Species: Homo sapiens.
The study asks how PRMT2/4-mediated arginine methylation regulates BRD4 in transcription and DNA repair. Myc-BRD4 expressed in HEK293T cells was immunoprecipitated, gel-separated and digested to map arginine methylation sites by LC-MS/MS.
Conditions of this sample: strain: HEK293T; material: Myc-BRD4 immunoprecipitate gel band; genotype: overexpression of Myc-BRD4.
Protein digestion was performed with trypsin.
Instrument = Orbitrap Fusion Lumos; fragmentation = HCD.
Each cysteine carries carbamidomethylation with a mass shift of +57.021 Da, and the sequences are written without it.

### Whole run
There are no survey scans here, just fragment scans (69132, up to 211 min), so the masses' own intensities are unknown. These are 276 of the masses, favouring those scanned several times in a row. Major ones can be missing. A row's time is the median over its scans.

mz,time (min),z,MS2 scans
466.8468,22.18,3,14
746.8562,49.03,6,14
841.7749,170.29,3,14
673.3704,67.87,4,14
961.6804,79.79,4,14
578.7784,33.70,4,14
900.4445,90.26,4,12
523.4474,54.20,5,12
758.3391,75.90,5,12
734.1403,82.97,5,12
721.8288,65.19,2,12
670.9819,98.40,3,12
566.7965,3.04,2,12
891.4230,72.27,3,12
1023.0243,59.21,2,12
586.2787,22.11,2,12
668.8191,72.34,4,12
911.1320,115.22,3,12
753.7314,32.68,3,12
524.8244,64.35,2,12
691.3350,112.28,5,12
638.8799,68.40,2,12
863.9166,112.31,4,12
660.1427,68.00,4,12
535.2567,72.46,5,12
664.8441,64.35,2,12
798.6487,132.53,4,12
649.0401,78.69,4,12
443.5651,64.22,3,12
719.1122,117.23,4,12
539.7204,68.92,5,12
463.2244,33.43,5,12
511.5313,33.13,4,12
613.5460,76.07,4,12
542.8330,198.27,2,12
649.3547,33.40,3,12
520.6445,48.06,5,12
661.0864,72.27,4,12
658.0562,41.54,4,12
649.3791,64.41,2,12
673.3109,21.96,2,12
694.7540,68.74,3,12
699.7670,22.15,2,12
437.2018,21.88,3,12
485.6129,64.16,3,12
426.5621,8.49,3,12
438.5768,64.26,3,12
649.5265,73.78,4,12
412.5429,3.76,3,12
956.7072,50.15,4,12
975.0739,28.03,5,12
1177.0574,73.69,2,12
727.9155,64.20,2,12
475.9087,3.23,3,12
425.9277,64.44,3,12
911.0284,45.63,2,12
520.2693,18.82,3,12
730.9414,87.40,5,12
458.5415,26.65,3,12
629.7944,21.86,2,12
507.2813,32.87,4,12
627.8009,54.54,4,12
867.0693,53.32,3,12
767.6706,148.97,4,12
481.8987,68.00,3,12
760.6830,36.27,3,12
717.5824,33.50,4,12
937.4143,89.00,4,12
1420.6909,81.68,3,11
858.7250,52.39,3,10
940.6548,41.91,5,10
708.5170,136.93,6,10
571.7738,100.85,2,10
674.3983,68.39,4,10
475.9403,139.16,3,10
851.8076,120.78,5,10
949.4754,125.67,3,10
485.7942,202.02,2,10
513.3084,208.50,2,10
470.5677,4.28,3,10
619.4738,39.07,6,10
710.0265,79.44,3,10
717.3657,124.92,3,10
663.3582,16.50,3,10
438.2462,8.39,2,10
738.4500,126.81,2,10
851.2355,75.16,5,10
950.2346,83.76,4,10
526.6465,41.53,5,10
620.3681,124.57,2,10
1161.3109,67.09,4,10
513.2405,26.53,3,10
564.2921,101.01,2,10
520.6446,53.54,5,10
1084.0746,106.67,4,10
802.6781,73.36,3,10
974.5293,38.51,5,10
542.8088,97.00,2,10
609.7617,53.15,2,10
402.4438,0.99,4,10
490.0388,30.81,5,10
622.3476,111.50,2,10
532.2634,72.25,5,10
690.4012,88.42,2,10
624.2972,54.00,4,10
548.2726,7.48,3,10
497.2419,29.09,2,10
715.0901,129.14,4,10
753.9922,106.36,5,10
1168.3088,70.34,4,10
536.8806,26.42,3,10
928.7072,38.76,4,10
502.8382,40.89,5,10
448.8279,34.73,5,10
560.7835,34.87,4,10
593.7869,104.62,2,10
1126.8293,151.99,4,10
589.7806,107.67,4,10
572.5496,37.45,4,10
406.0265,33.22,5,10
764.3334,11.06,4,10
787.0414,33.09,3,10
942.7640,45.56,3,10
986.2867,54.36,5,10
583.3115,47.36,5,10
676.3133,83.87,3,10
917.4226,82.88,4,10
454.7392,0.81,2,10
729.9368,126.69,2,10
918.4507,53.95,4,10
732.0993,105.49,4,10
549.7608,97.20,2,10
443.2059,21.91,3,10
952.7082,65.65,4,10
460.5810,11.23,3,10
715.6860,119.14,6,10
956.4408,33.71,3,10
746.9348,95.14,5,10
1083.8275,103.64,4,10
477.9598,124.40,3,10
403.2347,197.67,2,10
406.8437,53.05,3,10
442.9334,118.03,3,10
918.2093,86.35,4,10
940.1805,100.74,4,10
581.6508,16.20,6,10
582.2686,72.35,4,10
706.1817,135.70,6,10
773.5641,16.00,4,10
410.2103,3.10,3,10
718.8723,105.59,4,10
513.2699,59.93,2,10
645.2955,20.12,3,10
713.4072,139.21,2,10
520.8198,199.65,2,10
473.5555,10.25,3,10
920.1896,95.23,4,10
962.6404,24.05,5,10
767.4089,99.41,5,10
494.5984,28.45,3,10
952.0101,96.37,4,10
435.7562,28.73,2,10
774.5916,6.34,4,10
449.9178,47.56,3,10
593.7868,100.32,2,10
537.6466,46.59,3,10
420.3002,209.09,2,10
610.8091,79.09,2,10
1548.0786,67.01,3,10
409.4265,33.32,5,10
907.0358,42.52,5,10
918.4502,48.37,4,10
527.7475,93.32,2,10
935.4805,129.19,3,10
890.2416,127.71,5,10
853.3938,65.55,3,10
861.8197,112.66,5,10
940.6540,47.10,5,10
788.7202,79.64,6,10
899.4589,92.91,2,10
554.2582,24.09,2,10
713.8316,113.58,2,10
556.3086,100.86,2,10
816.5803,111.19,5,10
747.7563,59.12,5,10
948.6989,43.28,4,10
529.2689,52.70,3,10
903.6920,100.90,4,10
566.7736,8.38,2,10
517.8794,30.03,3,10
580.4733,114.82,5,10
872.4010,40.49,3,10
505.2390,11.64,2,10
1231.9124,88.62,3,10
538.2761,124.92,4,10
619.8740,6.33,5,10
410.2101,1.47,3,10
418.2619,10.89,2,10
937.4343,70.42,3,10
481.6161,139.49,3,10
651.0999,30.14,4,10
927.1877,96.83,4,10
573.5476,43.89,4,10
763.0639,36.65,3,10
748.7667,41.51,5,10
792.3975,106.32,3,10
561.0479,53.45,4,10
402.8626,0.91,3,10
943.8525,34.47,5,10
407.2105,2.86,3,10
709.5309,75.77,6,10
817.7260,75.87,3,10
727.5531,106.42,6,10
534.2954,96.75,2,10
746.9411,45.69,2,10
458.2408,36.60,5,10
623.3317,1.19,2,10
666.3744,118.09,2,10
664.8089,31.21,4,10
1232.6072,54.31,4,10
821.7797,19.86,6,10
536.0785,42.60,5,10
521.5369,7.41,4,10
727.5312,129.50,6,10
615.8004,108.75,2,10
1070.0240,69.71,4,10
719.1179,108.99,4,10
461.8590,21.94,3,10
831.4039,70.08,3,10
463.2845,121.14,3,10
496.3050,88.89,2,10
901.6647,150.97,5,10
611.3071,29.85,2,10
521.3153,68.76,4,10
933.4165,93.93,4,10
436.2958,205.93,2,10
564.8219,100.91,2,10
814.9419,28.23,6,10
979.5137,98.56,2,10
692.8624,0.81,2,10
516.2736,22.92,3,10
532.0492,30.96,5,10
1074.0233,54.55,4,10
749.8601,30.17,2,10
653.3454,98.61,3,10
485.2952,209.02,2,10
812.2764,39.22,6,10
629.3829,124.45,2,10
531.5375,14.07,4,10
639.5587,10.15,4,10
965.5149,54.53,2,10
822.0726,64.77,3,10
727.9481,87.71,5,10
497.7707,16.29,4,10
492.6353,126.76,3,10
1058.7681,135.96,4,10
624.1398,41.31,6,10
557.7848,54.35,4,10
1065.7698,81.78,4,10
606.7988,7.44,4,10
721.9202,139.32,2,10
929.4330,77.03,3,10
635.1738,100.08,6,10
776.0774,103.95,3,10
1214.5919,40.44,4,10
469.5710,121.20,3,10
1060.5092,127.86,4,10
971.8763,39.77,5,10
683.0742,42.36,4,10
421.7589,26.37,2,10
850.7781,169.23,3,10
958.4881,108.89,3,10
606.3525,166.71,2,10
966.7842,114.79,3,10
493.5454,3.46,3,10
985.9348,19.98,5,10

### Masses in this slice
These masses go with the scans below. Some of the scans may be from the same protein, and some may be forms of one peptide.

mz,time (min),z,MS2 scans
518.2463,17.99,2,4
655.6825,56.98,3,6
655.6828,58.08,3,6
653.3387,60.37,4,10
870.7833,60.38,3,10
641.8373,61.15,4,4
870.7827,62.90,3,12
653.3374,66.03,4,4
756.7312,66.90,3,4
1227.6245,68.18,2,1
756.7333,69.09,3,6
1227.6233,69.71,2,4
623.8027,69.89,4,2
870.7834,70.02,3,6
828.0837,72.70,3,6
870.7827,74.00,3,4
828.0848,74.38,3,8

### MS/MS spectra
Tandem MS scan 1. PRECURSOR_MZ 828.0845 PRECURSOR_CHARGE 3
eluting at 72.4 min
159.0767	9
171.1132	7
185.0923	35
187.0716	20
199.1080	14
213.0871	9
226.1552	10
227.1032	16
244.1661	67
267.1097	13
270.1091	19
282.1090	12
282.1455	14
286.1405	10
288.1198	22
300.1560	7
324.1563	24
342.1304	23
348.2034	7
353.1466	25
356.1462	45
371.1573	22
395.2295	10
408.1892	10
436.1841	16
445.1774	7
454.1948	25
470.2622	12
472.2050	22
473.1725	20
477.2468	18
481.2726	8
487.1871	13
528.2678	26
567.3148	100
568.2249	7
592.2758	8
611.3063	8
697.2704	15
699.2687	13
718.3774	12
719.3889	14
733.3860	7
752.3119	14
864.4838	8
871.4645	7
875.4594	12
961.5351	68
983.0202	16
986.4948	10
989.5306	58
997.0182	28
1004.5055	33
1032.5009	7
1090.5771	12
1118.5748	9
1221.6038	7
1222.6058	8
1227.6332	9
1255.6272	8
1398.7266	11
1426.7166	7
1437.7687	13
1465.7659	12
Candidate sequences:
- ADTTTPT[+27.9949]TIDPIHEPPSLPPEPK (tentative, 40%)
- ADTTTPTT[+27.9949]IDPIHEPPSLPPEPK (tentative, 40%)
- another sequence or form (doubtful, 20%)
Localization is not certain.
From: Bromodomain-containing protein 4 (BRD4, O60885)
Labelled peaks under the best match:
159.0767  a2
171.1132  internal TP-CO
185.0923  internal PS
187.0716  b2
199.1080  internal TP
213.0871  internal DP
226.1552  y2-H2O
227.1032  internal PT[+27.9949]
244.1661  y2
267.1097  internal HE
270.1091  b3-H2O
282.1455  internal PPS
288.1198  b3
300.1560  internal TTP
324.1563  internal EPP
348.2034  internal PIH
371.1573  b4-H2O
395.2295  internal PPSL
470.2622  y4
472.2050  b5-H2O
477.2468  internal PIHE
481.2726  y9++
567.3148  y5
719.3889  y13++
864.4838  y8
875.4594  y16-NH3++
961.5351  y9
997.0182  y18++
1090.5771  y10
1227.6332  y11
1437.7687  y13

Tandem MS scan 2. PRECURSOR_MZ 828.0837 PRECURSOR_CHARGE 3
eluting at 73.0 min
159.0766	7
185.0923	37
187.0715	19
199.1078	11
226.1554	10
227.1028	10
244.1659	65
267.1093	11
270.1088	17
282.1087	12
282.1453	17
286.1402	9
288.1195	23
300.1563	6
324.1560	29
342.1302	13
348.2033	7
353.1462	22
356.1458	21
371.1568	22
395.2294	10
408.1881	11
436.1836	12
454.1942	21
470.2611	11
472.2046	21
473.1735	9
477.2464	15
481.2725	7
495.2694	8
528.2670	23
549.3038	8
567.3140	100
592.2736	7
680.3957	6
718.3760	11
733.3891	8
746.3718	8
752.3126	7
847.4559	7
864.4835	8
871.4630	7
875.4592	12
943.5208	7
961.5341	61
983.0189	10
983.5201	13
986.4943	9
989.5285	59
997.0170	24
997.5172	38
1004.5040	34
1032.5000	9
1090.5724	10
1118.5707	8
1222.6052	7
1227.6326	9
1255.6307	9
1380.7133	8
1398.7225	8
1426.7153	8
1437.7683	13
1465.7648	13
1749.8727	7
Candidate sequences:
- ADTTTPTTIDPIHEPPS[+27.9949]LPPEPK (doubtful, 10%)
- ADTTTPT[+27.9949]TIDPIHEPPSLPPEPK (doubtful, 10%)
- ADTTTPTT[+27.9949]IDPIHEPPSLPPEPK (doubtful, 10%)
- another sequence or form (leaning, 70%)
Localization is not certain.
From: Bromodomain-containing protein 4 (BRD4, O60885), if the peptide is right
Labelled peaks under the best match:
159.0766  a2
187.0715  b2
199.1078  internal TP
226.1554  y2-H2O
227.1028  internal EP
244.1659  y2
267.1093  internal HE
270.1088  b3-H2O
282.1453  internal TTP-H2O
288.1195  b3
300.1563  internal TTP
324.1560  internal EPP
348.2033  internal PIH
371.1568  b4-H2O
470.2611  y4
472.2046  b5-H2O
477.2464  internal PIHE
495.2694  y9++
528.2670  internal PTTID
549.3038  y5-H2O
567.3140  y5
680.3957  y6
733.3891  y13++
875.4592  y8-NH3
989.5285  y9
997.0170  y18++
997.5172  y18++ isotope
1118.5707  y10
1255.6307  y11
1465.7648  y13

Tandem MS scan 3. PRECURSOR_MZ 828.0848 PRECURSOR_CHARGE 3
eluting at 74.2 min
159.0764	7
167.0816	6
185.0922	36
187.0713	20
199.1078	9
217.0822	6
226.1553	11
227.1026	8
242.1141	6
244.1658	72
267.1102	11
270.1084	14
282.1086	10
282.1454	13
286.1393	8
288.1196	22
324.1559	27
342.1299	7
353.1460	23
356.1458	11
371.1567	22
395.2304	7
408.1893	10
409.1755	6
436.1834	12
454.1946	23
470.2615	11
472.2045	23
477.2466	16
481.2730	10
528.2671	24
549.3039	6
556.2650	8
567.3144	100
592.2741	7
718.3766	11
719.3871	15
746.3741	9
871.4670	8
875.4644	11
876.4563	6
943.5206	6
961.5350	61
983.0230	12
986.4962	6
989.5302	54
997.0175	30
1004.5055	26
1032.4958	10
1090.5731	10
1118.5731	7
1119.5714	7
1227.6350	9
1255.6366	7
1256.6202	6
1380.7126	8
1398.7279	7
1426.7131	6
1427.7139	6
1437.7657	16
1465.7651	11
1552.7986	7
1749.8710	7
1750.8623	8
Candidate sequences:
- ADTTTPTT[+27.9949]IDPIHEPPSLPPEPK (tentative, 45%)
- ADTTTPT[+27.9949]TIDPIHEPPSLPPEPK (tentative, 45%)
- another sequence or form (doubtful, 10%)
Localization is not certain.
From: Bromodomain-containing protein 4 (BRD4, O60885)
Labelled peaks under the best match:
159.0764  a2
167.0816  internal PS-H2O
185.0922  internal PS
187.0713  b2
199.1078  internal TP
217.0822  internal DT
226.1553  y2-H2O
227.1026  internal EP
244.1658  y2
267.1102  internal HE
270.1084  b3-H2O
282.1454  internal PPS
288.1196  b3
324.1559  internal EPP
371.1567  b4-H2O
395.2304  internal PPSL
470.2615  y4
472.2045  b5-H2O
477.2466  internal PIHE
481.2730  y9++
549.3039  y5-H2O
556.2650  internal PTT[+27.9949]ID
567.3144  y5
719.3871  y13++
943.5206  y9-H2O
961.5350  y9
997.0175  y18++
1090.5731  y10
1227.6350  y11
1437.7657  y13
1552.7986  y14

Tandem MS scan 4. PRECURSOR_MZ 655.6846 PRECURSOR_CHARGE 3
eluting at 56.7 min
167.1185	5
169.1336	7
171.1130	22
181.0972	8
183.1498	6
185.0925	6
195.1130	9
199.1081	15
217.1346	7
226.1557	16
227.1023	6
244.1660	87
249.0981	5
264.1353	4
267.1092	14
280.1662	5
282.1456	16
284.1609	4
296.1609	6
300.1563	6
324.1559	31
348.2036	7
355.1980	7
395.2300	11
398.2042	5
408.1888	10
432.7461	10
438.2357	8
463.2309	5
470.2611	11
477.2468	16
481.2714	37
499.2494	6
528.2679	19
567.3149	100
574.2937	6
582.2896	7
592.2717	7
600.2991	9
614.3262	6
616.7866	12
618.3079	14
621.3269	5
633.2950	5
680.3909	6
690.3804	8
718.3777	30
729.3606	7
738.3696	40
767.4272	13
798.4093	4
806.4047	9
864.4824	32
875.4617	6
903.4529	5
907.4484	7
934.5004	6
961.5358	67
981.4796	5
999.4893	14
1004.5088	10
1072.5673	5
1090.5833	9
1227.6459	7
Candidate sequences:
- PTTIDPIHEPPSLPPEPK (confident, 99%)
From: Bromodomain-containing protein 4 (BRD4, O60885)
Labelled peaks:
167.1185  internal PP-CO
171.1130  a2
181.0972  b2-H2O
185.0925  internal PS
195.1130  internal PP
199.1081  b2
226.1557  y2-H2O
227.1023  internal EP
244.1660  y2
249.0981  internal HE-H2O
267.1092  internal HE
282.1456  b3-H2O
284.1609  y5++
300.1563  b3
324.1559  internal EPP
348.2036  internal PIH
355.1980  y3-H2O
395.2300  b4-H2O
432.7461  y8++
438.2357  b8++
463.2309  internal DPIH
470.2611  y4
477.2468  internal PIHE
481.2714  y9++
528.2679  b5
567.3149  y5
614.3262  y11++
621.3269  internal PSLPPE
767.4272  y7
864.4824  y8
875.4617  b8
934.5004  y17++
961.5358  y9
1004.5088  b9
1072.5673  y10-H2O
1090.5833  y10
1227.6459  y11

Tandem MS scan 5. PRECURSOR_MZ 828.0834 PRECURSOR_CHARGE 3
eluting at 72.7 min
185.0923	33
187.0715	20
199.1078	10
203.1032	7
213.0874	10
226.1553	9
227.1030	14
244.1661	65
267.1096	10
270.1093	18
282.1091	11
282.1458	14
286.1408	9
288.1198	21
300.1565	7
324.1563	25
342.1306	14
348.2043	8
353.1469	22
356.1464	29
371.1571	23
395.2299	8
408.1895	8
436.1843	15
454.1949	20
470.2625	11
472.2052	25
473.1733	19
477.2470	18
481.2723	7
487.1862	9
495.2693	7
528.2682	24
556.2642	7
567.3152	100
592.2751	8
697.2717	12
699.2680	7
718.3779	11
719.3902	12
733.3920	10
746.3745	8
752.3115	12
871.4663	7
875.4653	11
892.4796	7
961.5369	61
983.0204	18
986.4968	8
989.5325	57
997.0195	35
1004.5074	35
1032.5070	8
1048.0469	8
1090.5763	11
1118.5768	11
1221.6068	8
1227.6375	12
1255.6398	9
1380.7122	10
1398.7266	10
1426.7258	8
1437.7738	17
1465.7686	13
Relative to scan 4, this peptide measures about 517.20 Da heavier. Recurring here: scan 4's y2, y4 and y5.
Candidate sequences:
- ADTTTPTTIDPIHEPPS[+27.9949]LPPEPK (leaning, 75%)
- ADTTTPT[+27.9949]TIDPIHEPPSLPPEPK (doubtful, 5%)
- ADTTTPTT[+27.9949]IDPIHEPPSLPPEPK (doubtful, 5%)
- another sequence or form (doubtful, 15%)
Localization is not certain.
From: Bromodomain-containing protein 4 (BRD4, O60885)
Labelled peaks under the best match:
185.0923  internal DP-CO
187.0715  b2
199.1078  internal TP
203.1032  internal TT
213.0874  internal DP
226.1553  y2-H2O
227.1030  internal EP
244.1661  y2
267.1096  internal HE
270.1093  b3-H2O
282.1458  internal TTP-H2O
288.1198  b3
300.1565  internal TTP
324.1563  internal EPP
348.2043  internal PIH
371.1571  b4-H2O
470.2625  y4
472.2052  b5-H2O
477.2470  internal PIHE
495.2693  y9++
528.2682  internal PTTID
567.3152  y5
733.3920  y13++
892.4796  y8
989.5325  y9
997.0195  y18++
1118.5768  y10
1255.6398  y11
1465.7686  y13

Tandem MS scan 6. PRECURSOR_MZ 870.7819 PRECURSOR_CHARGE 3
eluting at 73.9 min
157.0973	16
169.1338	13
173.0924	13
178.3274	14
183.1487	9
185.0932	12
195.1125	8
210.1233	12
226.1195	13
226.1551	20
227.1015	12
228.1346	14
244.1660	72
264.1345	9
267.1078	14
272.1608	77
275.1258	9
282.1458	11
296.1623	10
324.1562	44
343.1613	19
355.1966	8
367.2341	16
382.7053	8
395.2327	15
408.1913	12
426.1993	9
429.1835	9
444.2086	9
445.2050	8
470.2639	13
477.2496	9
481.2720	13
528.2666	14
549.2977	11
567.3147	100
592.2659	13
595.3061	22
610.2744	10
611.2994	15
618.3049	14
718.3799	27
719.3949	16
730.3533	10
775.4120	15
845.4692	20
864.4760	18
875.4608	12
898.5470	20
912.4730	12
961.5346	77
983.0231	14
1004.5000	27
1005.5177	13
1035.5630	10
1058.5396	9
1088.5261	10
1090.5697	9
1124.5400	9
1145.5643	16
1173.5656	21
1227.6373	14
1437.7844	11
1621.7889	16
Compared with scan 4, the neutral mass is about 645.29 Da heavier. Shared peaks include scan 4's y2, y4, y5, y8, y9, y9++, y10 and y11. Shifted by that mass: that scan's b5 to 1173.5656 (b11 here).
Candidate sequences:
- [+27.9949]-KADTTTPTTIDPIHEPPSLPPEPK (leaning, 80%)
- K[+27.9949]ADTTTPTTIDPIHEPPSLPPEPK (doubtful, 10%)
Localization is not certain.
From: Bromodomain-containing protein 4 (BRD4, O60885)
Labelled peaks under the best match:
157.0973  b1
185.0932  internal PS
195.1125  internal PP
210.1233  b2-H2O
226.1551  y2-H2O
227.1015  internal EP
228.1346  b2
244.1660  y2
264.1345  internal PPS-H2O
267.1078  internal HE
282.1458  internal PPS
324.1562  internal EPP
343.1613  b3
355.1966  y3-H2O
395.2327  internal PPSL
426.1993  b4-H2O
444.2086  b4
470.2639  y4
477.2496  internal PIHE
481.2720  y9++
528.2666  internal PTTID
549.2977  y5-H2O
567.3147  y5
719.3949  y13++
864.4760  y8
875.4608  y16-NH3++
961.5346  y9
983.0231  y18++
1058.5396  b10
1090.5697  y10
1145.5643  a11
1173.5656  b11
1227.6373  y11
1437.7844  y13

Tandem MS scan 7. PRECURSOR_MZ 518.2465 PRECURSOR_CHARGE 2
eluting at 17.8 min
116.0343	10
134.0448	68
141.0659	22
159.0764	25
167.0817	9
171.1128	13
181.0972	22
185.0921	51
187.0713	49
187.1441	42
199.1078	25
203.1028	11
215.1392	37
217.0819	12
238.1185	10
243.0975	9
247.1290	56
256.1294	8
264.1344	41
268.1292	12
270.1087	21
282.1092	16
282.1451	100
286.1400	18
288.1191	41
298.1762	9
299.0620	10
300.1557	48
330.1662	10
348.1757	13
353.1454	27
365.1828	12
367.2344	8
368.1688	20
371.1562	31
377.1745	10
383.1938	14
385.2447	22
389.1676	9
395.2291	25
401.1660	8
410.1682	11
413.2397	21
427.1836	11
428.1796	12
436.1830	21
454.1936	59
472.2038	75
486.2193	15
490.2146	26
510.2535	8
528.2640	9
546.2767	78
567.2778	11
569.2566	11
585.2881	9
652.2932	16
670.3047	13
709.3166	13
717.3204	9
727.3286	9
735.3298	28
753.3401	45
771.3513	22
Candidate sequences:
- ADTTTPTTID (confident, 99%)
From: Bromodomain-containing protein 4 (BRD4, O60885)
Labelled peaks:
116.0343  y1-H2O
134.0448  y1
159.0764  a2
187.0713  b2
247.1290  y2
270.1087  b3-H2O
282.1451  internal TTP-H2O
288.1191  b3
300.1557  internal TTP
330.1662  y3-H2O
348.1757  y3
371.1562  b4-H2O
389.1676  b4
413.2397  internal PTTI
472.2038  b5-H2O
490.2146  b5
528.2640  y5-H2O
546.2767  y5
569.2566  b6-H2O
670.3047  b7-H2O
771.3513  b8-H2O

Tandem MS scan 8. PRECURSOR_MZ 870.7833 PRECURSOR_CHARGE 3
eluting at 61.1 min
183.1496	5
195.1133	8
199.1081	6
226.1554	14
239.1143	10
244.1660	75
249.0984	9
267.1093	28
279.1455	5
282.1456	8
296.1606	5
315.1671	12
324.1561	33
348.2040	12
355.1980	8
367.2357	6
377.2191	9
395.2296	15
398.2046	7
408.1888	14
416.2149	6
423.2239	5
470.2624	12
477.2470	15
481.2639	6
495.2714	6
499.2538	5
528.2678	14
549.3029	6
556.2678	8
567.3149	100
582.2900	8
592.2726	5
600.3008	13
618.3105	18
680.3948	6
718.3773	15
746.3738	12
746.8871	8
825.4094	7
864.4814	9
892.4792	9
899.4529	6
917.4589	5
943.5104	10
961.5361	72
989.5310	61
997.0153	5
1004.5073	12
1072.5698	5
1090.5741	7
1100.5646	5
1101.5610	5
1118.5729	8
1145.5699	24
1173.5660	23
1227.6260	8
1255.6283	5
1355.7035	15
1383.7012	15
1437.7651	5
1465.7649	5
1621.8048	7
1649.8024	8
Compared with scan 4, this peptide measures about 645.30 Da heavier. The peaks in common include scan 4's y2, y4 and y5.
Candidate sequences:
- KADTTTPTTIDPIHEPPS[+27.9949]LPPEPK (leaning, 75%)
- another sequence or form (doubtful, 25%)
From: Bromodomain-containing protein 4 (BRD4, O60885), if the peptide is right
Labelled peaks:
195.1133  internal PP
199.1081  internal TP
226.1554  y2-H2O
239.1143  internal HE-CO
244.1660  y2
249.0984  internal HE-H2O
267.1093  internal HE
315.1671  b3
324.1561  internal EPP
348.2040  internal PIH
355.1980  y3-H2O
398.2046  b4-H2O
416.2149  b4
423.2239  internal PPS[+27.9949]L
470.2624  y4
477.2470  internal PIHE
495.2714  y9++
499.2538  b5-H2O
528.2678  internal PTTID
549.3029  y5-H2O
567.3149  y5
600.3008  b6-H2O
618.3105  b6
680.3948  y6
746.8871  b14++
892.4792  y8
899.4529  b9-H2O
917.4589  b9
989.5310  y9
997.0153  y18++
1100.5646  y10-H2O
1101.5610  y10-H2O isotope
1118.5729  y10
1145.5699  b11
1255.6283  y11
1355.7035  b13
1465.7649  y13
1621.8048  b15

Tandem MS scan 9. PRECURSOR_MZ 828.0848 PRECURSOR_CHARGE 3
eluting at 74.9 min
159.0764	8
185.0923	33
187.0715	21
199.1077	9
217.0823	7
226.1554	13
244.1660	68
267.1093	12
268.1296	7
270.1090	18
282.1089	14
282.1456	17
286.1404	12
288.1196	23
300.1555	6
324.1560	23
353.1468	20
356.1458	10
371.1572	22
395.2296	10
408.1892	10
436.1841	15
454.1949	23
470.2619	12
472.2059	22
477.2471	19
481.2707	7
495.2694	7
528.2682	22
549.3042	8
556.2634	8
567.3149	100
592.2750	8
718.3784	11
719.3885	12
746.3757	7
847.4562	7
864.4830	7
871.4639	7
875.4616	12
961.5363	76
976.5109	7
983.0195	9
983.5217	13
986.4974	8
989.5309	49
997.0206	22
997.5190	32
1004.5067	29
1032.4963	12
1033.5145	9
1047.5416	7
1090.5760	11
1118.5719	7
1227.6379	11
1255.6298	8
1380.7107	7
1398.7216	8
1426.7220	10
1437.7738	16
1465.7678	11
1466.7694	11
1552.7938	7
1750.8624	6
Candidate sequences:
- ADTTTPTT[+27.9949]IDPIHEPPSLPPEPK (tentative, 45%)
- ADTTTPT[+27.9949]TIDPIHEPPSLPPEPK (tentative, 45%)
- another sequence or form (doubtful, 10%)
Localization is not certain.
From: Bromodomain-containing protein 4 (BRD4, O60885)
Labelled peaks under the best match:
159.0764  a2
185.0923  internal PS
187.0715  b2
199.1077  internal TP
217.0823  internal DT
226.1554  y2-H2O
244.1660  y2
267.1093  internal HE
270.1090  b3-H2O
282.1456  internal PPS
288.1196  b3
300.1555  internal TTP
324.1560  internal EPP
371.1572  b4-H2O
395.2296  internal PPSL
470.2619  y4
472.2059  b5-H2O
477.2471  internal PIHE
481.2707  y9++
549.3042  y5-H2O
556.2634  internal PTT[+27.9949]ID
567.3149  y5
719.3885  y13++
847.4562  y8-NH3
864.4830  y8
961.5363  y9
997.0206  y18++
997.5190  y18++ isotope
1047.5416  y19++
1090.5760  y10
1227.6379  y11
1437.7738  y13
1552.7938  y14

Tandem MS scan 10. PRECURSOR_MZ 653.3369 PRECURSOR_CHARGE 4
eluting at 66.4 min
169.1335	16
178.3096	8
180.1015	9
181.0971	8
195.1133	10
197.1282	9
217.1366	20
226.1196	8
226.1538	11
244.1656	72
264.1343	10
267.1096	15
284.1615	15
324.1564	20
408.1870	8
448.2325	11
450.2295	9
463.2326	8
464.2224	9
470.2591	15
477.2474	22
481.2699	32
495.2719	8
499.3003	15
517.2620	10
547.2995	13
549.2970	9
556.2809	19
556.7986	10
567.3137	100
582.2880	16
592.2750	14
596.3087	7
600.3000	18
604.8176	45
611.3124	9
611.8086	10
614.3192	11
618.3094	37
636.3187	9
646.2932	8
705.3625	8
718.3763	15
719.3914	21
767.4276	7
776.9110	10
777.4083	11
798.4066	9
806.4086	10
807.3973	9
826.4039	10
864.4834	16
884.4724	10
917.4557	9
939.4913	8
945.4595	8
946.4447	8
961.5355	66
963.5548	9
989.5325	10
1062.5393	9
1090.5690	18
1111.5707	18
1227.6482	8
Candidate sequences:
- KADTTTPTT[+27.9949]IDPIHEPPSLPPEPK (tentative, 45%)
- KADTTTPT[+27.9949]TIDPIHEPPSLPPEPK (doubtful, 35%)
- another sequence or form (doubtful, 20%)
Localization is not certain.
From: Bromodomain-containing protein 4 (BRD4, O60885), if the peptide is right
Labelled peaks under the best match:
195.1133  internal PP
226.1538  y2-H2O
244.1656  y2
267.1096  internal HE
284.1615  y5++
324.1564  internal EPP
463.2326  internal DPIH
464.2224  b9-H2O++
470.2591  y4
477.2474  internal PIHE
481.2699  y9++
517.2620  b5
549.2970  y5-H2O
567.3137  y5
600.3000  b6-H2O
614.3192  y11++
618.3094  b6
719.3914  y13++
767.4276  y7
776.9110  y14++
777.4083  y14++ isotope
798.4066  b8-H2O
864.4834  y8
917.4557  a9
939.4913  y17-H2O++
945.4595  b9
961.5355  y9
1062.5393  b20-NH3++
1090.5690  y10
1227.6482  y11

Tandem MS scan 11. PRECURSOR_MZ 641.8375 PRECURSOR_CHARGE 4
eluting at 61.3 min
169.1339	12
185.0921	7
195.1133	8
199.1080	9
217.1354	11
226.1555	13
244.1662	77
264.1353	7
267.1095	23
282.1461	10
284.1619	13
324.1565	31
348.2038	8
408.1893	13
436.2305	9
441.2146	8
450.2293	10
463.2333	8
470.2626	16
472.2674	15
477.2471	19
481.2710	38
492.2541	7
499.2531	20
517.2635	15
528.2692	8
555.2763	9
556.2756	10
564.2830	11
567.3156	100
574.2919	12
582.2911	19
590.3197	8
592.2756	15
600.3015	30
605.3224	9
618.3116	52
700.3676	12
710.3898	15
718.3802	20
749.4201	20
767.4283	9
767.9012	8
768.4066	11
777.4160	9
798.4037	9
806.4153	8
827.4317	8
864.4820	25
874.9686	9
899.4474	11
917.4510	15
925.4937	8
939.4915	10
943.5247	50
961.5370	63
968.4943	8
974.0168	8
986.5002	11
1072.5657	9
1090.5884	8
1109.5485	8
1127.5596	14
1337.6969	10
Against scan 4, this peptide measures about 599.29 Da heavier. The peaks in common include scan 4's y4, y5, y5++, y7, y8, y9, y9++ and y10. Shifted by that mass: scan 4's b5 to 1127.5596 (b11 here).
Candidate sequences:
- KADTTTPTTID[-18.0106]PIHEPPSLPPEPK (leaning, 65%)
- KADTTTPTT[-18.0106]IDPIHEPPSLPPEPK (doubtful, 10%)
- KADTTTPTTIDPIHE[-18.0106]PPSLPPEPK (doubtful, 5%)
- another sequence or form (doubtful, 20%)
Localization is not certain.
From: Bromodomain-containing protein 4 (BRD4, O60885)
Labelled peaks under the best match:
185.0921  internal PS
195.1133  internal PP
199.1080  internal TP
226.1555  y2-H2O
244.1662  y2
264.1353  internal PPS-H2O
267.1095  internal HE
282.1461  internal PPS
284.1619  y5++
324.1565  internal EPP
348.2038  internal PIH
450.2293  b9-H2O++
470.2626  y4
472.2674  y9-H2O++
477.2471  internal PIHE
481.2710  y9++
492.2541  b14+++
499.2531  b5-H2O
517.2635  b5
555.2763  b11-H2O++
564.2830  b11++
567.3156  y5
590.3197  a6
600.3015  b6-H2O
605.3224  y11-H2O++
618.3116  b6
710.3898  y13-H2O++
749.4201  y7-H2O
767.4283  y7
767.9012  y14++
768.4066  y14++ isotope
798.4037  b8-H2O
864.4820  y8
874.9686  y16++
899.4474  b17++
917.4510  b9
925.4937  y17++
943.5247  y9-H2O
961.5370  y9
974.0168  y18++
1072.5657  y10-H2O
1090.5884  y10
1109.5485  b11-H2O
1127.5596  b11
1337.6969  b13

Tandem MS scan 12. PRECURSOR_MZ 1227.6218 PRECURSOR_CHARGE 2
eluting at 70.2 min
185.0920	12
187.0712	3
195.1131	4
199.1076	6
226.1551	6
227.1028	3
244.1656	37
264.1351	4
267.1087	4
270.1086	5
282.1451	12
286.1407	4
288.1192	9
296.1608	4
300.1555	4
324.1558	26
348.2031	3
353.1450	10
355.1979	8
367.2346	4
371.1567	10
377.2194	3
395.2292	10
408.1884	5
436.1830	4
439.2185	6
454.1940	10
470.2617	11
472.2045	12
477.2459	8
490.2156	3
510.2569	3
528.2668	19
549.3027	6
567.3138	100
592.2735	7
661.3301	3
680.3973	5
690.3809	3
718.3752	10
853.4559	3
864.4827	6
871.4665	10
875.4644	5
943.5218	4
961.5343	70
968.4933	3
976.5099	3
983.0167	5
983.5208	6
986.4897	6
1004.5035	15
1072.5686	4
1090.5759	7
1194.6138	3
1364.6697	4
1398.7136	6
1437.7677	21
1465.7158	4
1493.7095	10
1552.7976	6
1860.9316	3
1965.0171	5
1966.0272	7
Compared with scan 4, this peptide measures about 489.20 Da heavier. The peaks in common include that scan's y2, y4, y5, y8, y9 and y10. Shifted by that mass: scan 4's b8 to 1364.6697 (b13 here), b9 to 1493.7095 (b14 here).
Candidate sequences:
- ADTTTPTTIDPIHEPPSLPPEPK (confident, 99%)
From: Bromodomain-containing protein 4 (BRD4, O60885)
Labelled peaks:
185.0920  internal PS
187.0712  b2
195.1131  internal PP
199.1076  internal TP
226.1551  y2-H2O
227.1028  internal EP
244.1656  y2
264.1351  internal PPS-H2O
267.1087  internal HE
270.1086  b3-H2O
282.1451  internal PPS
288.1192  b3
300.1555  internal TTP
324.1558  internal EPP
348.2031  internal PIH
355.1979  y3-H2O
371.1567  b4-H2O
395.2292  internal PPSL
470.2617  y4
472.2045  b5-H2O
477.2459  internal PIHE
490.2156  b5
528.2668  internal PTTID
549.3027  y5-H2O
567.3138  y5
680.3973  y6
864.4827  y8
875.4644  y16-NH3++
943.5218  y9-H2O
961.5343  y9
983.0167  y18++
983.5208  y18++ isotope
1072.5686  y10-H2O
1090.5759  y10
1364.6697  b13
1437.7677  y13
1465.7158  a14
1493.7095  b14
1552.7976  y14
1965.0171  y18
1966.0272  y18 isotope

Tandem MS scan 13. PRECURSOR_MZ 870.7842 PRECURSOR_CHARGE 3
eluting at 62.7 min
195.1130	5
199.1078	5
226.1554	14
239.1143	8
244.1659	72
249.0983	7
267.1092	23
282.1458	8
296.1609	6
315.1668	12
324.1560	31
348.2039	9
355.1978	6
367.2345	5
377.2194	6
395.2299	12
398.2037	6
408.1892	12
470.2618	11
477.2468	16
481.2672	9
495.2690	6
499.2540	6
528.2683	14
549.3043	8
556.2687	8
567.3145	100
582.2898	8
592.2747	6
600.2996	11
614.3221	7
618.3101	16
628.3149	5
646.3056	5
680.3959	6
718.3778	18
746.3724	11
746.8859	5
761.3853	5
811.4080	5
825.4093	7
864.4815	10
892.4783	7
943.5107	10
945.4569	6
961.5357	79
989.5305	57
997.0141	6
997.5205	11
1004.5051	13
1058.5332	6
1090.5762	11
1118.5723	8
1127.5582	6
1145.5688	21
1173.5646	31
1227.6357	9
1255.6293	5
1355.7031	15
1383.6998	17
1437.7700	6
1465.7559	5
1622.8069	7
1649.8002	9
Candidate sequences: unknown

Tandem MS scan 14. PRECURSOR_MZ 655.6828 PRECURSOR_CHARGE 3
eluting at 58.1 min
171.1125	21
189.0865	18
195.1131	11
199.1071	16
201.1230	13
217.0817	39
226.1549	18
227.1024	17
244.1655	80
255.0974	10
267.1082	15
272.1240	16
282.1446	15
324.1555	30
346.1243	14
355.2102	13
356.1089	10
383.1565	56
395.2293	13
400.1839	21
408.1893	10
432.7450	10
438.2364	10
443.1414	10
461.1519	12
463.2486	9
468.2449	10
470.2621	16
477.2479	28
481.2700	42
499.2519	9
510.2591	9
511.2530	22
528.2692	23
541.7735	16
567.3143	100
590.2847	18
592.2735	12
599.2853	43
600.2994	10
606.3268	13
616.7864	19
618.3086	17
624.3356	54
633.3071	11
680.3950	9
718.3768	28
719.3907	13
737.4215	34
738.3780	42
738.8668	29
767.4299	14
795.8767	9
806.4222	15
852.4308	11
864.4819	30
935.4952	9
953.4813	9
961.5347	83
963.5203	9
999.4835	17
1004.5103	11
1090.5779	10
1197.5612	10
The same precursor as scan 4. The peaks in common include scan 4's y4, y5, y7, y8, y8++, y9, y9++ and y10.
Candidate sequences:
- PTTIDPIHEPPSLPPEPK (confident, 99%)
From: Bromodomain-containing protein 4 (BRD4, O60885)
Labelled peaks:
171.1125  a2
199.1071  b2
226.1549  y2-H2O
244.1655  y2
282.1446  b3-H2O
324.1555  internal EPP
395.2293  b4-H2O
432.7450  y8++
438.2364  b8++
470.2621  y4
477.2479  internal PIHE
481.2700  y9++
510.2591  b5-H2O
528.2692  b5
567.3143  y5
680.3950  y6
719.3907  y13++
767.4299  y7
852.4308  b16-H2O++
864.4819  y8
961.5347  y9
1004.5103  b9
1090.5779  y10

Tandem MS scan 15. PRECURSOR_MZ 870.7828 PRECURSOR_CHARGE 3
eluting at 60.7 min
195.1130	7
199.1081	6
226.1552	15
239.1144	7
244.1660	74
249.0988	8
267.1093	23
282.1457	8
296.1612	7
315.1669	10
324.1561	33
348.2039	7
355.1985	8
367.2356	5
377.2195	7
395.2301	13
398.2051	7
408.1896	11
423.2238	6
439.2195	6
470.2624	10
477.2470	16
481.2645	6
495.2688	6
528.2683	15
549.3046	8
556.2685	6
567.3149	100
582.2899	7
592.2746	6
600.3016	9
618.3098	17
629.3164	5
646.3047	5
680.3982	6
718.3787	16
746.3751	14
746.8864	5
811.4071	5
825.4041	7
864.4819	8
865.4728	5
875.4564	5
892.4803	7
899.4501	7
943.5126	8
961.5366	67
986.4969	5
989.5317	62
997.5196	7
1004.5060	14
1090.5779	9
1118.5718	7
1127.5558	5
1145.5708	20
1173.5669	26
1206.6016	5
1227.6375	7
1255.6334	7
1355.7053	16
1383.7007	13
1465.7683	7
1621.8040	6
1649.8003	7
Candidate sequences: unassigned

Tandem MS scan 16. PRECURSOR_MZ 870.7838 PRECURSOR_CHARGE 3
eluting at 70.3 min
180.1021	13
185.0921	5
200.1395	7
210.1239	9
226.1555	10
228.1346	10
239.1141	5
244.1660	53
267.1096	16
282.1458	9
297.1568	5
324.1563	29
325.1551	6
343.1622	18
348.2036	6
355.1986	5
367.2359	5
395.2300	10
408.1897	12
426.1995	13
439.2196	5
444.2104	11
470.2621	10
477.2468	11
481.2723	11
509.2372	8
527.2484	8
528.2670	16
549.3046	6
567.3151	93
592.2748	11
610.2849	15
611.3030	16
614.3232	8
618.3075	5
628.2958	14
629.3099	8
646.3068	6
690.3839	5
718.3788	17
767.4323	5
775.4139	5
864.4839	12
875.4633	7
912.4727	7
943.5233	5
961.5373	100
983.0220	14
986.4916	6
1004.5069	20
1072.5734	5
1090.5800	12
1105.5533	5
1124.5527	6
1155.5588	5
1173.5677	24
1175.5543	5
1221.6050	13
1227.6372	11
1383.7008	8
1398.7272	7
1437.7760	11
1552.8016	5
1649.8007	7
Compared with scan 12, the neutral mass is about 156.10 Da heavier. The peaks in common include scan 12's y4, y5, y8, y9, y10, y13, y14 and y18++. Shifted by that mass: scan 12's b2 to 343.1622 (b3 here), b3 to 444.2104 (b4 here), b5 to 646.3068 (b6 here), b14 to 1649.8007 (b15 here).
Candidate sequences:
- [+27.9949]-KADTTTPTTIDPIHEPPSLPPEPK (fairly confident, 85%)
- another sequence or form (doubtful, 15%)
From: Bromodomain-containing protein 4 (BRD4, O60885)
Labelled peaks:
185.0921  internal PS
200.1395  a2
210.1239  b2-H2O
226.1555  y2-H2O
228.1346  b2
239.1141  internal HE-CO
244.1660  y2
267.1096  internal HE
282.1458  internal PPS
324.1563  internal EPP
325.1551  b3-H2O
343.1622  b3
348.2036  internal PIH
355.1986  y3-H2O
395.2300  internal PPSL
426.1995  b4-H2O
444.2104  b4
470.2621  y4
477.2468  internal PIHE
481.2723  y9++
527.2484  b5-H2O
528.2670  internal PTTID
549.3046  y5-H2O
567.3151  y5
614.3232  y11++
618.3075  a6
628.2958  b6-H2O
646.3068  b6
767.4323  y7
864.4839  y8
875.4633  y16-NH3++
943.5233  y9-H2O
961.5373  y9
983.0220  y18++
1072.5734  y10-H2O
1090.5800  y10
1155.5588  b11-H2O
1173.5677  b11
1227.6372  y11
1383.7008  b13
1437.7760  y13
1552.8016  y14
1649.8007  b15

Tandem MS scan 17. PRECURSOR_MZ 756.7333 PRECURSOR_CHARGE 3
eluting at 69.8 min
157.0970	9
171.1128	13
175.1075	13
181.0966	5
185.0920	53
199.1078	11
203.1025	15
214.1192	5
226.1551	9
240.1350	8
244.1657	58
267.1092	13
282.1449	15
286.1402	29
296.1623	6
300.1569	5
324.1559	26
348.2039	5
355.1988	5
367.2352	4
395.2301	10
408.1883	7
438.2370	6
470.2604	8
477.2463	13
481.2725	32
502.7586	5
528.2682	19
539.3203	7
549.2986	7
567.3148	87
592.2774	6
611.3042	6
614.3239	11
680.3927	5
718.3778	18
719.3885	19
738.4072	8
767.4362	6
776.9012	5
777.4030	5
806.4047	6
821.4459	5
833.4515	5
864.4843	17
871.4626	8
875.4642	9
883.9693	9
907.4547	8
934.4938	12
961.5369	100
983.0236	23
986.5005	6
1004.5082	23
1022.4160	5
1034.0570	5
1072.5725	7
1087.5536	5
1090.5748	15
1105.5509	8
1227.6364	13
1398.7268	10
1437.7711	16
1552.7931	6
Compared with scan 12, this peptide measures about 186.05 Da lighter. Shared peaks include scan 12's y5, y6, y8, y9, y10, y13, y14 and y18++.
Candidate sequences:
- TTTPTTIDPIHEPPSLPPEPK (confident, 99%)
From: Bromodomain-containing protein 4 (BRD4, O60885)
Labelled peaks:
171.1128  internal TP-CO
175.1075  a2
181.0966  internal TP-H2O
185.0920  b2-H2O
199.1078  internal TP
203.1025  b2
226.1551  y2-H2O
244.1657  y2
267.1092  internal HE
282.1449  internal PPS
286.1402  b3-H2O
300.1569  internal TTP
324.1559  internal EPP
348.2039  internal PIH
355.1988  y3-H2O
395.2301  internal PPSL
470.2604  y4
477.2463  internal PIHE
481.2725  y9++
528.2682  internal PTTID
549.2986  y5-H2O
567.3148  y5
614.3239  y11++
680.3927  y6
719.3885  y13++
767.4362  y7
776.9012  y14++
777.4030  y14++ isotope
833.4515  y15++
864.4843  y8
875.4642  y16-NH3++
883.9693  y16++
934.4938  y17++
961.5369  y9
983.0236  y18++
1072.5725  y10-H2O
1090.5748  y10
1227.6364  y11
1437.7711  y13
1552.7931  y14

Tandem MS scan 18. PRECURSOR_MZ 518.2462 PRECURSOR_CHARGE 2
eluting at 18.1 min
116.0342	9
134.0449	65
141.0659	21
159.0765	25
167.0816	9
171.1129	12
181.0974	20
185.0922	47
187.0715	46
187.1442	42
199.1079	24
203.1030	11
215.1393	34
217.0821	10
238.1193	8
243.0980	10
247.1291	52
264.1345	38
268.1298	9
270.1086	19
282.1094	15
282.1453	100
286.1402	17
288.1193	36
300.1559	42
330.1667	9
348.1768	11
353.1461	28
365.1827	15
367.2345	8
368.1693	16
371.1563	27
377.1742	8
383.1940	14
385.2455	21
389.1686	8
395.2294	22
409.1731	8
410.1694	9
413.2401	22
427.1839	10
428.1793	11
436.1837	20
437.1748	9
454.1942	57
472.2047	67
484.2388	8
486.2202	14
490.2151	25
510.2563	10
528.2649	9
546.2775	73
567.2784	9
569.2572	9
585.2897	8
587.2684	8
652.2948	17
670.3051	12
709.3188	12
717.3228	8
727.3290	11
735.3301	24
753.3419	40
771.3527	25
The same precursor as scan 7 and at about the same time. Recurring here: scan 7's b2, b3, b4, b5, y1, y2, y3 and y5.
Candidate sequences:
- ADTTTPTTID (confident, 99%)
From: Bromodomain-containing protein 4 (BRD4, O60885)
Labelled peaks:
116.0342  y1-H2O
134.0449  y1
159.0765  a2
187.0715  b2
247.1291  y2
270.1086  b3-H2O
282.1453  internal TTP-H2O
288.1193  b3
300.1559  internal TTP
330.1667  y3-H2O
348.1768  y3
371.1563  b4-H2O
389.1686  b4
413.2401  internal PTTI
472.2047  b5-H2O
490.2151  b5
528.2649  y5-H2O
546.2775  y5
569.2572  b6-H2O
587.2684  b6
670.3051  b7-H2O
771.3527  b8-H2O

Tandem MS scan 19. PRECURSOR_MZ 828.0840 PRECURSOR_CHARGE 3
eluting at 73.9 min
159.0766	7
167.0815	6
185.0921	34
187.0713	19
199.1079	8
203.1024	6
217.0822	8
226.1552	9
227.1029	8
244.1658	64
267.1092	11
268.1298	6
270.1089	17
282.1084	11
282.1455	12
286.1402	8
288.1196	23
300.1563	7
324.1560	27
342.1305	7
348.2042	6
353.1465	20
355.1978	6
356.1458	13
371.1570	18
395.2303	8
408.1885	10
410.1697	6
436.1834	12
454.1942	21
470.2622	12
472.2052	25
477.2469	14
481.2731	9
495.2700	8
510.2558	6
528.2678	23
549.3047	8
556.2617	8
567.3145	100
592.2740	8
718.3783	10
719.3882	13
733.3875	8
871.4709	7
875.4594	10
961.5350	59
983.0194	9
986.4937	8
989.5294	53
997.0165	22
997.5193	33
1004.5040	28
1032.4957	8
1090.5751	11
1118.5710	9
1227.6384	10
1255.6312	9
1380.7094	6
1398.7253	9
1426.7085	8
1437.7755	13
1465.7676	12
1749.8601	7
Candidate sequences:
- ADTTTPT[+27.9949]TIDPIHEPPSLPPEPK (doubtful, 15%)
- ADTTTPTT[+27.9949]IDPIHEPPSLPPEPK (doubtful, 15%)
- ADTTTPTTIDPIHEPPS[+27.9949]LPPEPK (doubtful, 10%)
- another sequence or form (tentative, 60%)
Localization is not certain.
From: Bromodomain-containing protein 4 (BRD4, O60885), if the peptide is right
Labelled peaks under the best match:
159.0766  a2
167.0815  internal PS-H2O
185.0921  internal PS
187.0713  b2
199.1079  internal TP
203.1024  internal TT
217.0822  internal DT
226.1552  y2-H2O
227.1029  internal PT[+27.9949]
244.1658  y2
267.1092  internal HE
270.1089  b3-H2O
282.1455  internal PPS
288.1196  b3
300.1563  internal TTP
324.1560  internal EPP
348.2042  internal PIH
355.1978  y3-H2O
371.1570  b4-H2O
395.2303  internal PPSL
470.2622  y4
472.2052  b5-H2O
477.2469  internal PIHE
481.2731  y9++
549.3047  y5-H2O
556.2617  internal PT[+27.9949]TID
567.3145  y5
719.3882  y13++
875.4594  y16-NH3++
961.5350  y9
997.0165  y18++
997.5193  y18++ isotope
1090.5751  y10
1227.6384  y11
1437.7755  y13

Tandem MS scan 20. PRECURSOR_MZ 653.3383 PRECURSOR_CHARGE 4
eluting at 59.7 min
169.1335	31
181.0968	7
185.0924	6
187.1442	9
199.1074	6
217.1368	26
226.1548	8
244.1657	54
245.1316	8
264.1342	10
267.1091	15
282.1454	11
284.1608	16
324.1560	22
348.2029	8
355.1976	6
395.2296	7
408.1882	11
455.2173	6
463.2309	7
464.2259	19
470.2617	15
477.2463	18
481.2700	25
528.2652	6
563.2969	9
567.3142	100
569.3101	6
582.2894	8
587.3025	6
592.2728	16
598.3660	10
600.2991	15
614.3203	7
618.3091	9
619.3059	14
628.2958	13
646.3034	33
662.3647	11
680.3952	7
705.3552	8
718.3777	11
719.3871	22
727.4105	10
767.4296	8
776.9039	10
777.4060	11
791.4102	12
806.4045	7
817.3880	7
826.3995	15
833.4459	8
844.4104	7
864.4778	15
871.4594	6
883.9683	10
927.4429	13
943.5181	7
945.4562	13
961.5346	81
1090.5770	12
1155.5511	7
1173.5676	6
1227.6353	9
Candidate sequences:
- [+27.9949]-KADTTTPTTIDPIHEPPSLPPEPK (doubtful, 20%)
- KADT[+27.9949]TTPTTIDPIHEPPSLPPEPK (doubtful, 15%)
- KADTT[+27.9949]TPTTIDPIHEPPSLPPEPK (doubtful, 15%)
- KADTTT[+27.9949]PTTIDPIHEPPSLPPEPK (doubtful, 15%)
- another sequence or form (doubtful, 35%)
Localization is not certain.
From: Bromodomain-containing protein 4 (BRD4, O60885), if the peptide is right
Labelled peaks under the best match:
181.0968  internal TP-H2O
185.0924  internal PS
199.1074  internal TP
226.1548  y2-H2O
244.1657  y2
264.1342  internal PPS-H2O
267.1091  internal HE
282.1454  internal PPS
284.1608  y5++
324.1560  internal EPP
348.2029  internal PIH
355.1976  y3-H2O
395.2296  internal PPSL
463.2309  internal DPIH
464.2259  b9-H2O++
470.2617  y4
477.2463  internal PIHE
481.2700  y9++
528.2652  internal PTTID
567.3142  y5
614.3203  y11++
618.3091  a6
628.2958  b6-H2O
646.3034  b6
680.3952  y6
719.3871  y13++
767.4296  y7
776.9039  y14++
777.4060  y14++ isotope
826.3995  b8-H2O
833.4459  y15++
844.4104  b8
864.4778  y8
883.9683  y16++
927.4429  b9-H2O
943.5181  y9-H2O
945.4562  b9
961.5346  y9
1090.5770  y10
1155.5511  b11-H2O
1173.5676  b11
1227.6353  y11

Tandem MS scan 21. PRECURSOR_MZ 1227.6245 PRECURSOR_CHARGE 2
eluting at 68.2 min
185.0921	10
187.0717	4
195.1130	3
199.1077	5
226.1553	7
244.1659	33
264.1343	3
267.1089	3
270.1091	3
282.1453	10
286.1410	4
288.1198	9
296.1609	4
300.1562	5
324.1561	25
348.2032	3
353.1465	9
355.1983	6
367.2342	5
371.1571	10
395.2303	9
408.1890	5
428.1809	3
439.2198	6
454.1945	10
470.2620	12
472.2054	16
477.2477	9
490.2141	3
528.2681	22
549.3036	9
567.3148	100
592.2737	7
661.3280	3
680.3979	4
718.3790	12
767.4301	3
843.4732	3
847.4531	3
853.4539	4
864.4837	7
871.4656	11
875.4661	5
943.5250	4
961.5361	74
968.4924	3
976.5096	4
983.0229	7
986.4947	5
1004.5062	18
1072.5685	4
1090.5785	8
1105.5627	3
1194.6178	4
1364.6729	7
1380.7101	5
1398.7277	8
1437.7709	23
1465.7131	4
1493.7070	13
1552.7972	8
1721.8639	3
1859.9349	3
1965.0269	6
Same precursor as scan 12, but 2 min earlier. Shared peaks include scan 12's y6, y8, y9, y10, y13, y14, y18 and y18++.
Candidate sequences:
- ADTTTPTTIDPIHEPPSLPPEPK (confident, 99%)
From: Bromodomain-containing protein 4 (BRD4, O60885)
Labelled peaks:
185.0921  internal PS
187.0717  b2
195.1130  internal PP
199.1077  internal TP
226.1553  y2-H2O
244.1659  y2
264.1343  internal PPS-H2O
267.1089  internal HE
270.1091  b3-H2O
282.1453  internal PPS
288.1198  b3
300.1562  internal TTP
324.1561  internal EPP
348.2032  internal PIH
355.1983  y3-H2O
371.1571  b4-H2O
395.2303  internal PPSL
470.2620  y4
472.2054  b5-H2O
477.2477  internal PIHE
490.2141  b5
528.2681  internal PTTID
549.3036  y5-H2O
567.3148  y5
680.3979  y6
767.4301  y7
847.4531  y8-NH3
864.4837  y8
943.5250  y9-H2O
961.5361  y9
983.0229  y18++
1072.5685  y10-H2O
1090.5785  y10
1364.6729  b13
1437.7709  y13
1465.7131  a14
1493.7070  b14
1552.7972  y14
1965.0269  y18

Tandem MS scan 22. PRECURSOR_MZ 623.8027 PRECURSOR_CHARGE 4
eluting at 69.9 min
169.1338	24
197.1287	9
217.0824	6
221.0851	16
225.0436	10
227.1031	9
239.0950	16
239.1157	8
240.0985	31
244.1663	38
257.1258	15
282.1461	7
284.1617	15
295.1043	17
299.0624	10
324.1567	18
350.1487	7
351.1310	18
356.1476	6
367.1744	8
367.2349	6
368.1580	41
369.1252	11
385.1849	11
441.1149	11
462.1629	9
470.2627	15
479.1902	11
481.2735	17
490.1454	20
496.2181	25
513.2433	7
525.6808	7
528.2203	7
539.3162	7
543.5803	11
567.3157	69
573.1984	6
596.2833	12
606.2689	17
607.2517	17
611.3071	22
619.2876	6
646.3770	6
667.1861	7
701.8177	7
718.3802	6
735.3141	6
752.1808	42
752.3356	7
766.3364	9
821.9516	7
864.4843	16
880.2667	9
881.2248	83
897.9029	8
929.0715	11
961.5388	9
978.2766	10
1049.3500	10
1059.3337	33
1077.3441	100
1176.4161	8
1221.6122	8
Candidate sequences:
- ADTTTPTTIDPIHEPPSLPPEPK with a calcium ion in place of two protons (+37.947 Da) (unlocalised) (tentative, 40%)
- another sequence or form (tentative, 60%)
From: Bromodomain-containing protein 4 (BRD4, O60885), if the peptide is right
Labelled peaks:
244.1663  y2
284.1617  y5++
470.2627  y4
481.2735  y9++
567.3157  y5
701.8177  b13++
766.3364  b14++
864.4843  y8
897.9029  b17-H2O++
961.5388  y9

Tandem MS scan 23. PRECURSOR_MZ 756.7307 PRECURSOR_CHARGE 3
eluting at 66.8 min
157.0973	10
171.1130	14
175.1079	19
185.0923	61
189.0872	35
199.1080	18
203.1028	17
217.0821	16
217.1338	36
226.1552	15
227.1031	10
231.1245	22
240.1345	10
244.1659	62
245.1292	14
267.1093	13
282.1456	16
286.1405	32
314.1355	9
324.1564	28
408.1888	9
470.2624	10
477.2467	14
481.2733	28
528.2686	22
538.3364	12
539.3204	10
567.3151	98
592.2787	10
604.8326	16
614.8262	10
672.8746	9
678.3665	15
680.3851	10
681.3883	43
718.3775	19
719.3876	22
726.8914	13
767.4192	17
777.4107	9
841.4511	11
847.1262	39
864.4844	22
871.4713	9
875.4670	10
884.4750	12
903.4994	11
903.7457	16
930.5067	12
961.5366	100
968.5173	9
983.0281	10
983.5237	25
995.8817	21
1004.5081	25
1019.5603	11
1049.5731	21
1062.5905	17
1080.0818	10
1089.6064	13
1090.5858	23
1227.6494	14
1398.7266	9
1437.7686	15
The same precursor as scan 17, but 3 min earlier. Recurring here: scan 17's y8, y9, y9++, y10, y11, y13, y13++ and y18++.
Candidate sequences:
- TTTPTTIDPIHEPPSLPPEPK (confident, 99%)
From: Bromodomain-containing protein 4 (BRD4, O60885)
Labelled peaks:
171.1130  internal TP-CO
175.1079  a2
185.0923  b2-H2O
199.1080  internal TP
203.1028  b2
226.1552  y2-H2O
227.1031  internal EP
244.1659  y2
267.1093  internal HE
282.1456  internal PPS
286.1405  b3-H2O
324.1564  internal EPP
470.2624  y4
477.2467  internal PIHE
481.2733  y9++
528.2686  internal PTTID
567.3151  y5
680.3851  y6
719.3876  y13++
767.4192  y7
864.4844  y8
875.4670  y16-NH3++
961.5366  y9
983.0281  y18++
1090.5858  y10
1227.6494  y11
1437.7686  y13

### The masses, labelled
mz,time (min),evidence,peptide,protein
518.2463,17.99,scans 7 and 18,ADTTTPTTID,BRD4
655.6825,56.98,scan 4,PTTIDPIHEPPSLPPEPK,BRD4
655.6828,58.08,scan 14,PTTIDPIHEPPSLPPEPK,BRD4
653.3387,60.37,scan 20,[+27.9949]-KADTTTPTTIDPIHEPPSLPPEPK (only a guess),"BRD4, if the peptide is right"
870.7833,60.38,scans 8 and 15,KADTTTPTTIDPIHEPPS[+27.9949]LPPEPK (uncertain),"BRD4, if the peptide is right"
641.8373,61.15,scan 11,KADTTTPTTID[-18.0106]PIHEPPSLPPEPK (site uncertain),BRD4
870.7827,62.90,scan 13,unknown,-
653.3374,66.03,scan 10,KADTTTPTT[+27.9949]IDPIHEPPSLPPEPK (only a guess),"BRD4, if the peptide is right"
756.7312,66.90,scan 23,TTTPTTIDPIHEPPSLPPEPK,BRD4
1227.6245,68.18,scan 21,ADTTTPTTIDPIHEPPSLPPEPK,BRD4
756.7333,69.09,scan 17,TTTPTTIDPIHEPPSLPPEPK,BRD4
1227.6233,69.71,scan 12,ADTTTPTTIDPIHEPPSLPPEPK,BRD4
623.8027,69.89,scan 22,ADTTTPTTIDPIHEPPSLPPEPK with a calcium ion in place of two protons (+37.947 Da); the site is not settled (only a guess),"BRD4, if the peptide is right"
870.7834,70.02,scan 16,[+27.9949]-KADTTTPTTIDPIHEPPSLPPEPK,BRD4
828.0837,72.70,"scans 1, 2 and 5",ADTTTPTTIDPIHEPPS[+27.9949]LPPEPK (site uncertain),BRD4
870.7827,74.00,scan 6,[+27.9949]-KADTTTPTTIDPIHEPPSLPPEPK (site uncertain),BRD4
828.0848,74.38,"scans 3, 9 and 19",ADTTTPTT[+27.9949]IDPIHEPPSLPPEPK (site uncertain),BRD4

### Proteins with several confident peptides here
- Scans 1, 3, 4, 5, 6, 7, 9, 11, 12, 14, 16, 17, 18, 21 and 23: 5 peptides of Bromodomain-containing protein 4 (BRD4, O60885). These scans cover residues 291-314 of its 1362 residues. Scans 2, 8, 10, 19, 20 and 22 may belong here too.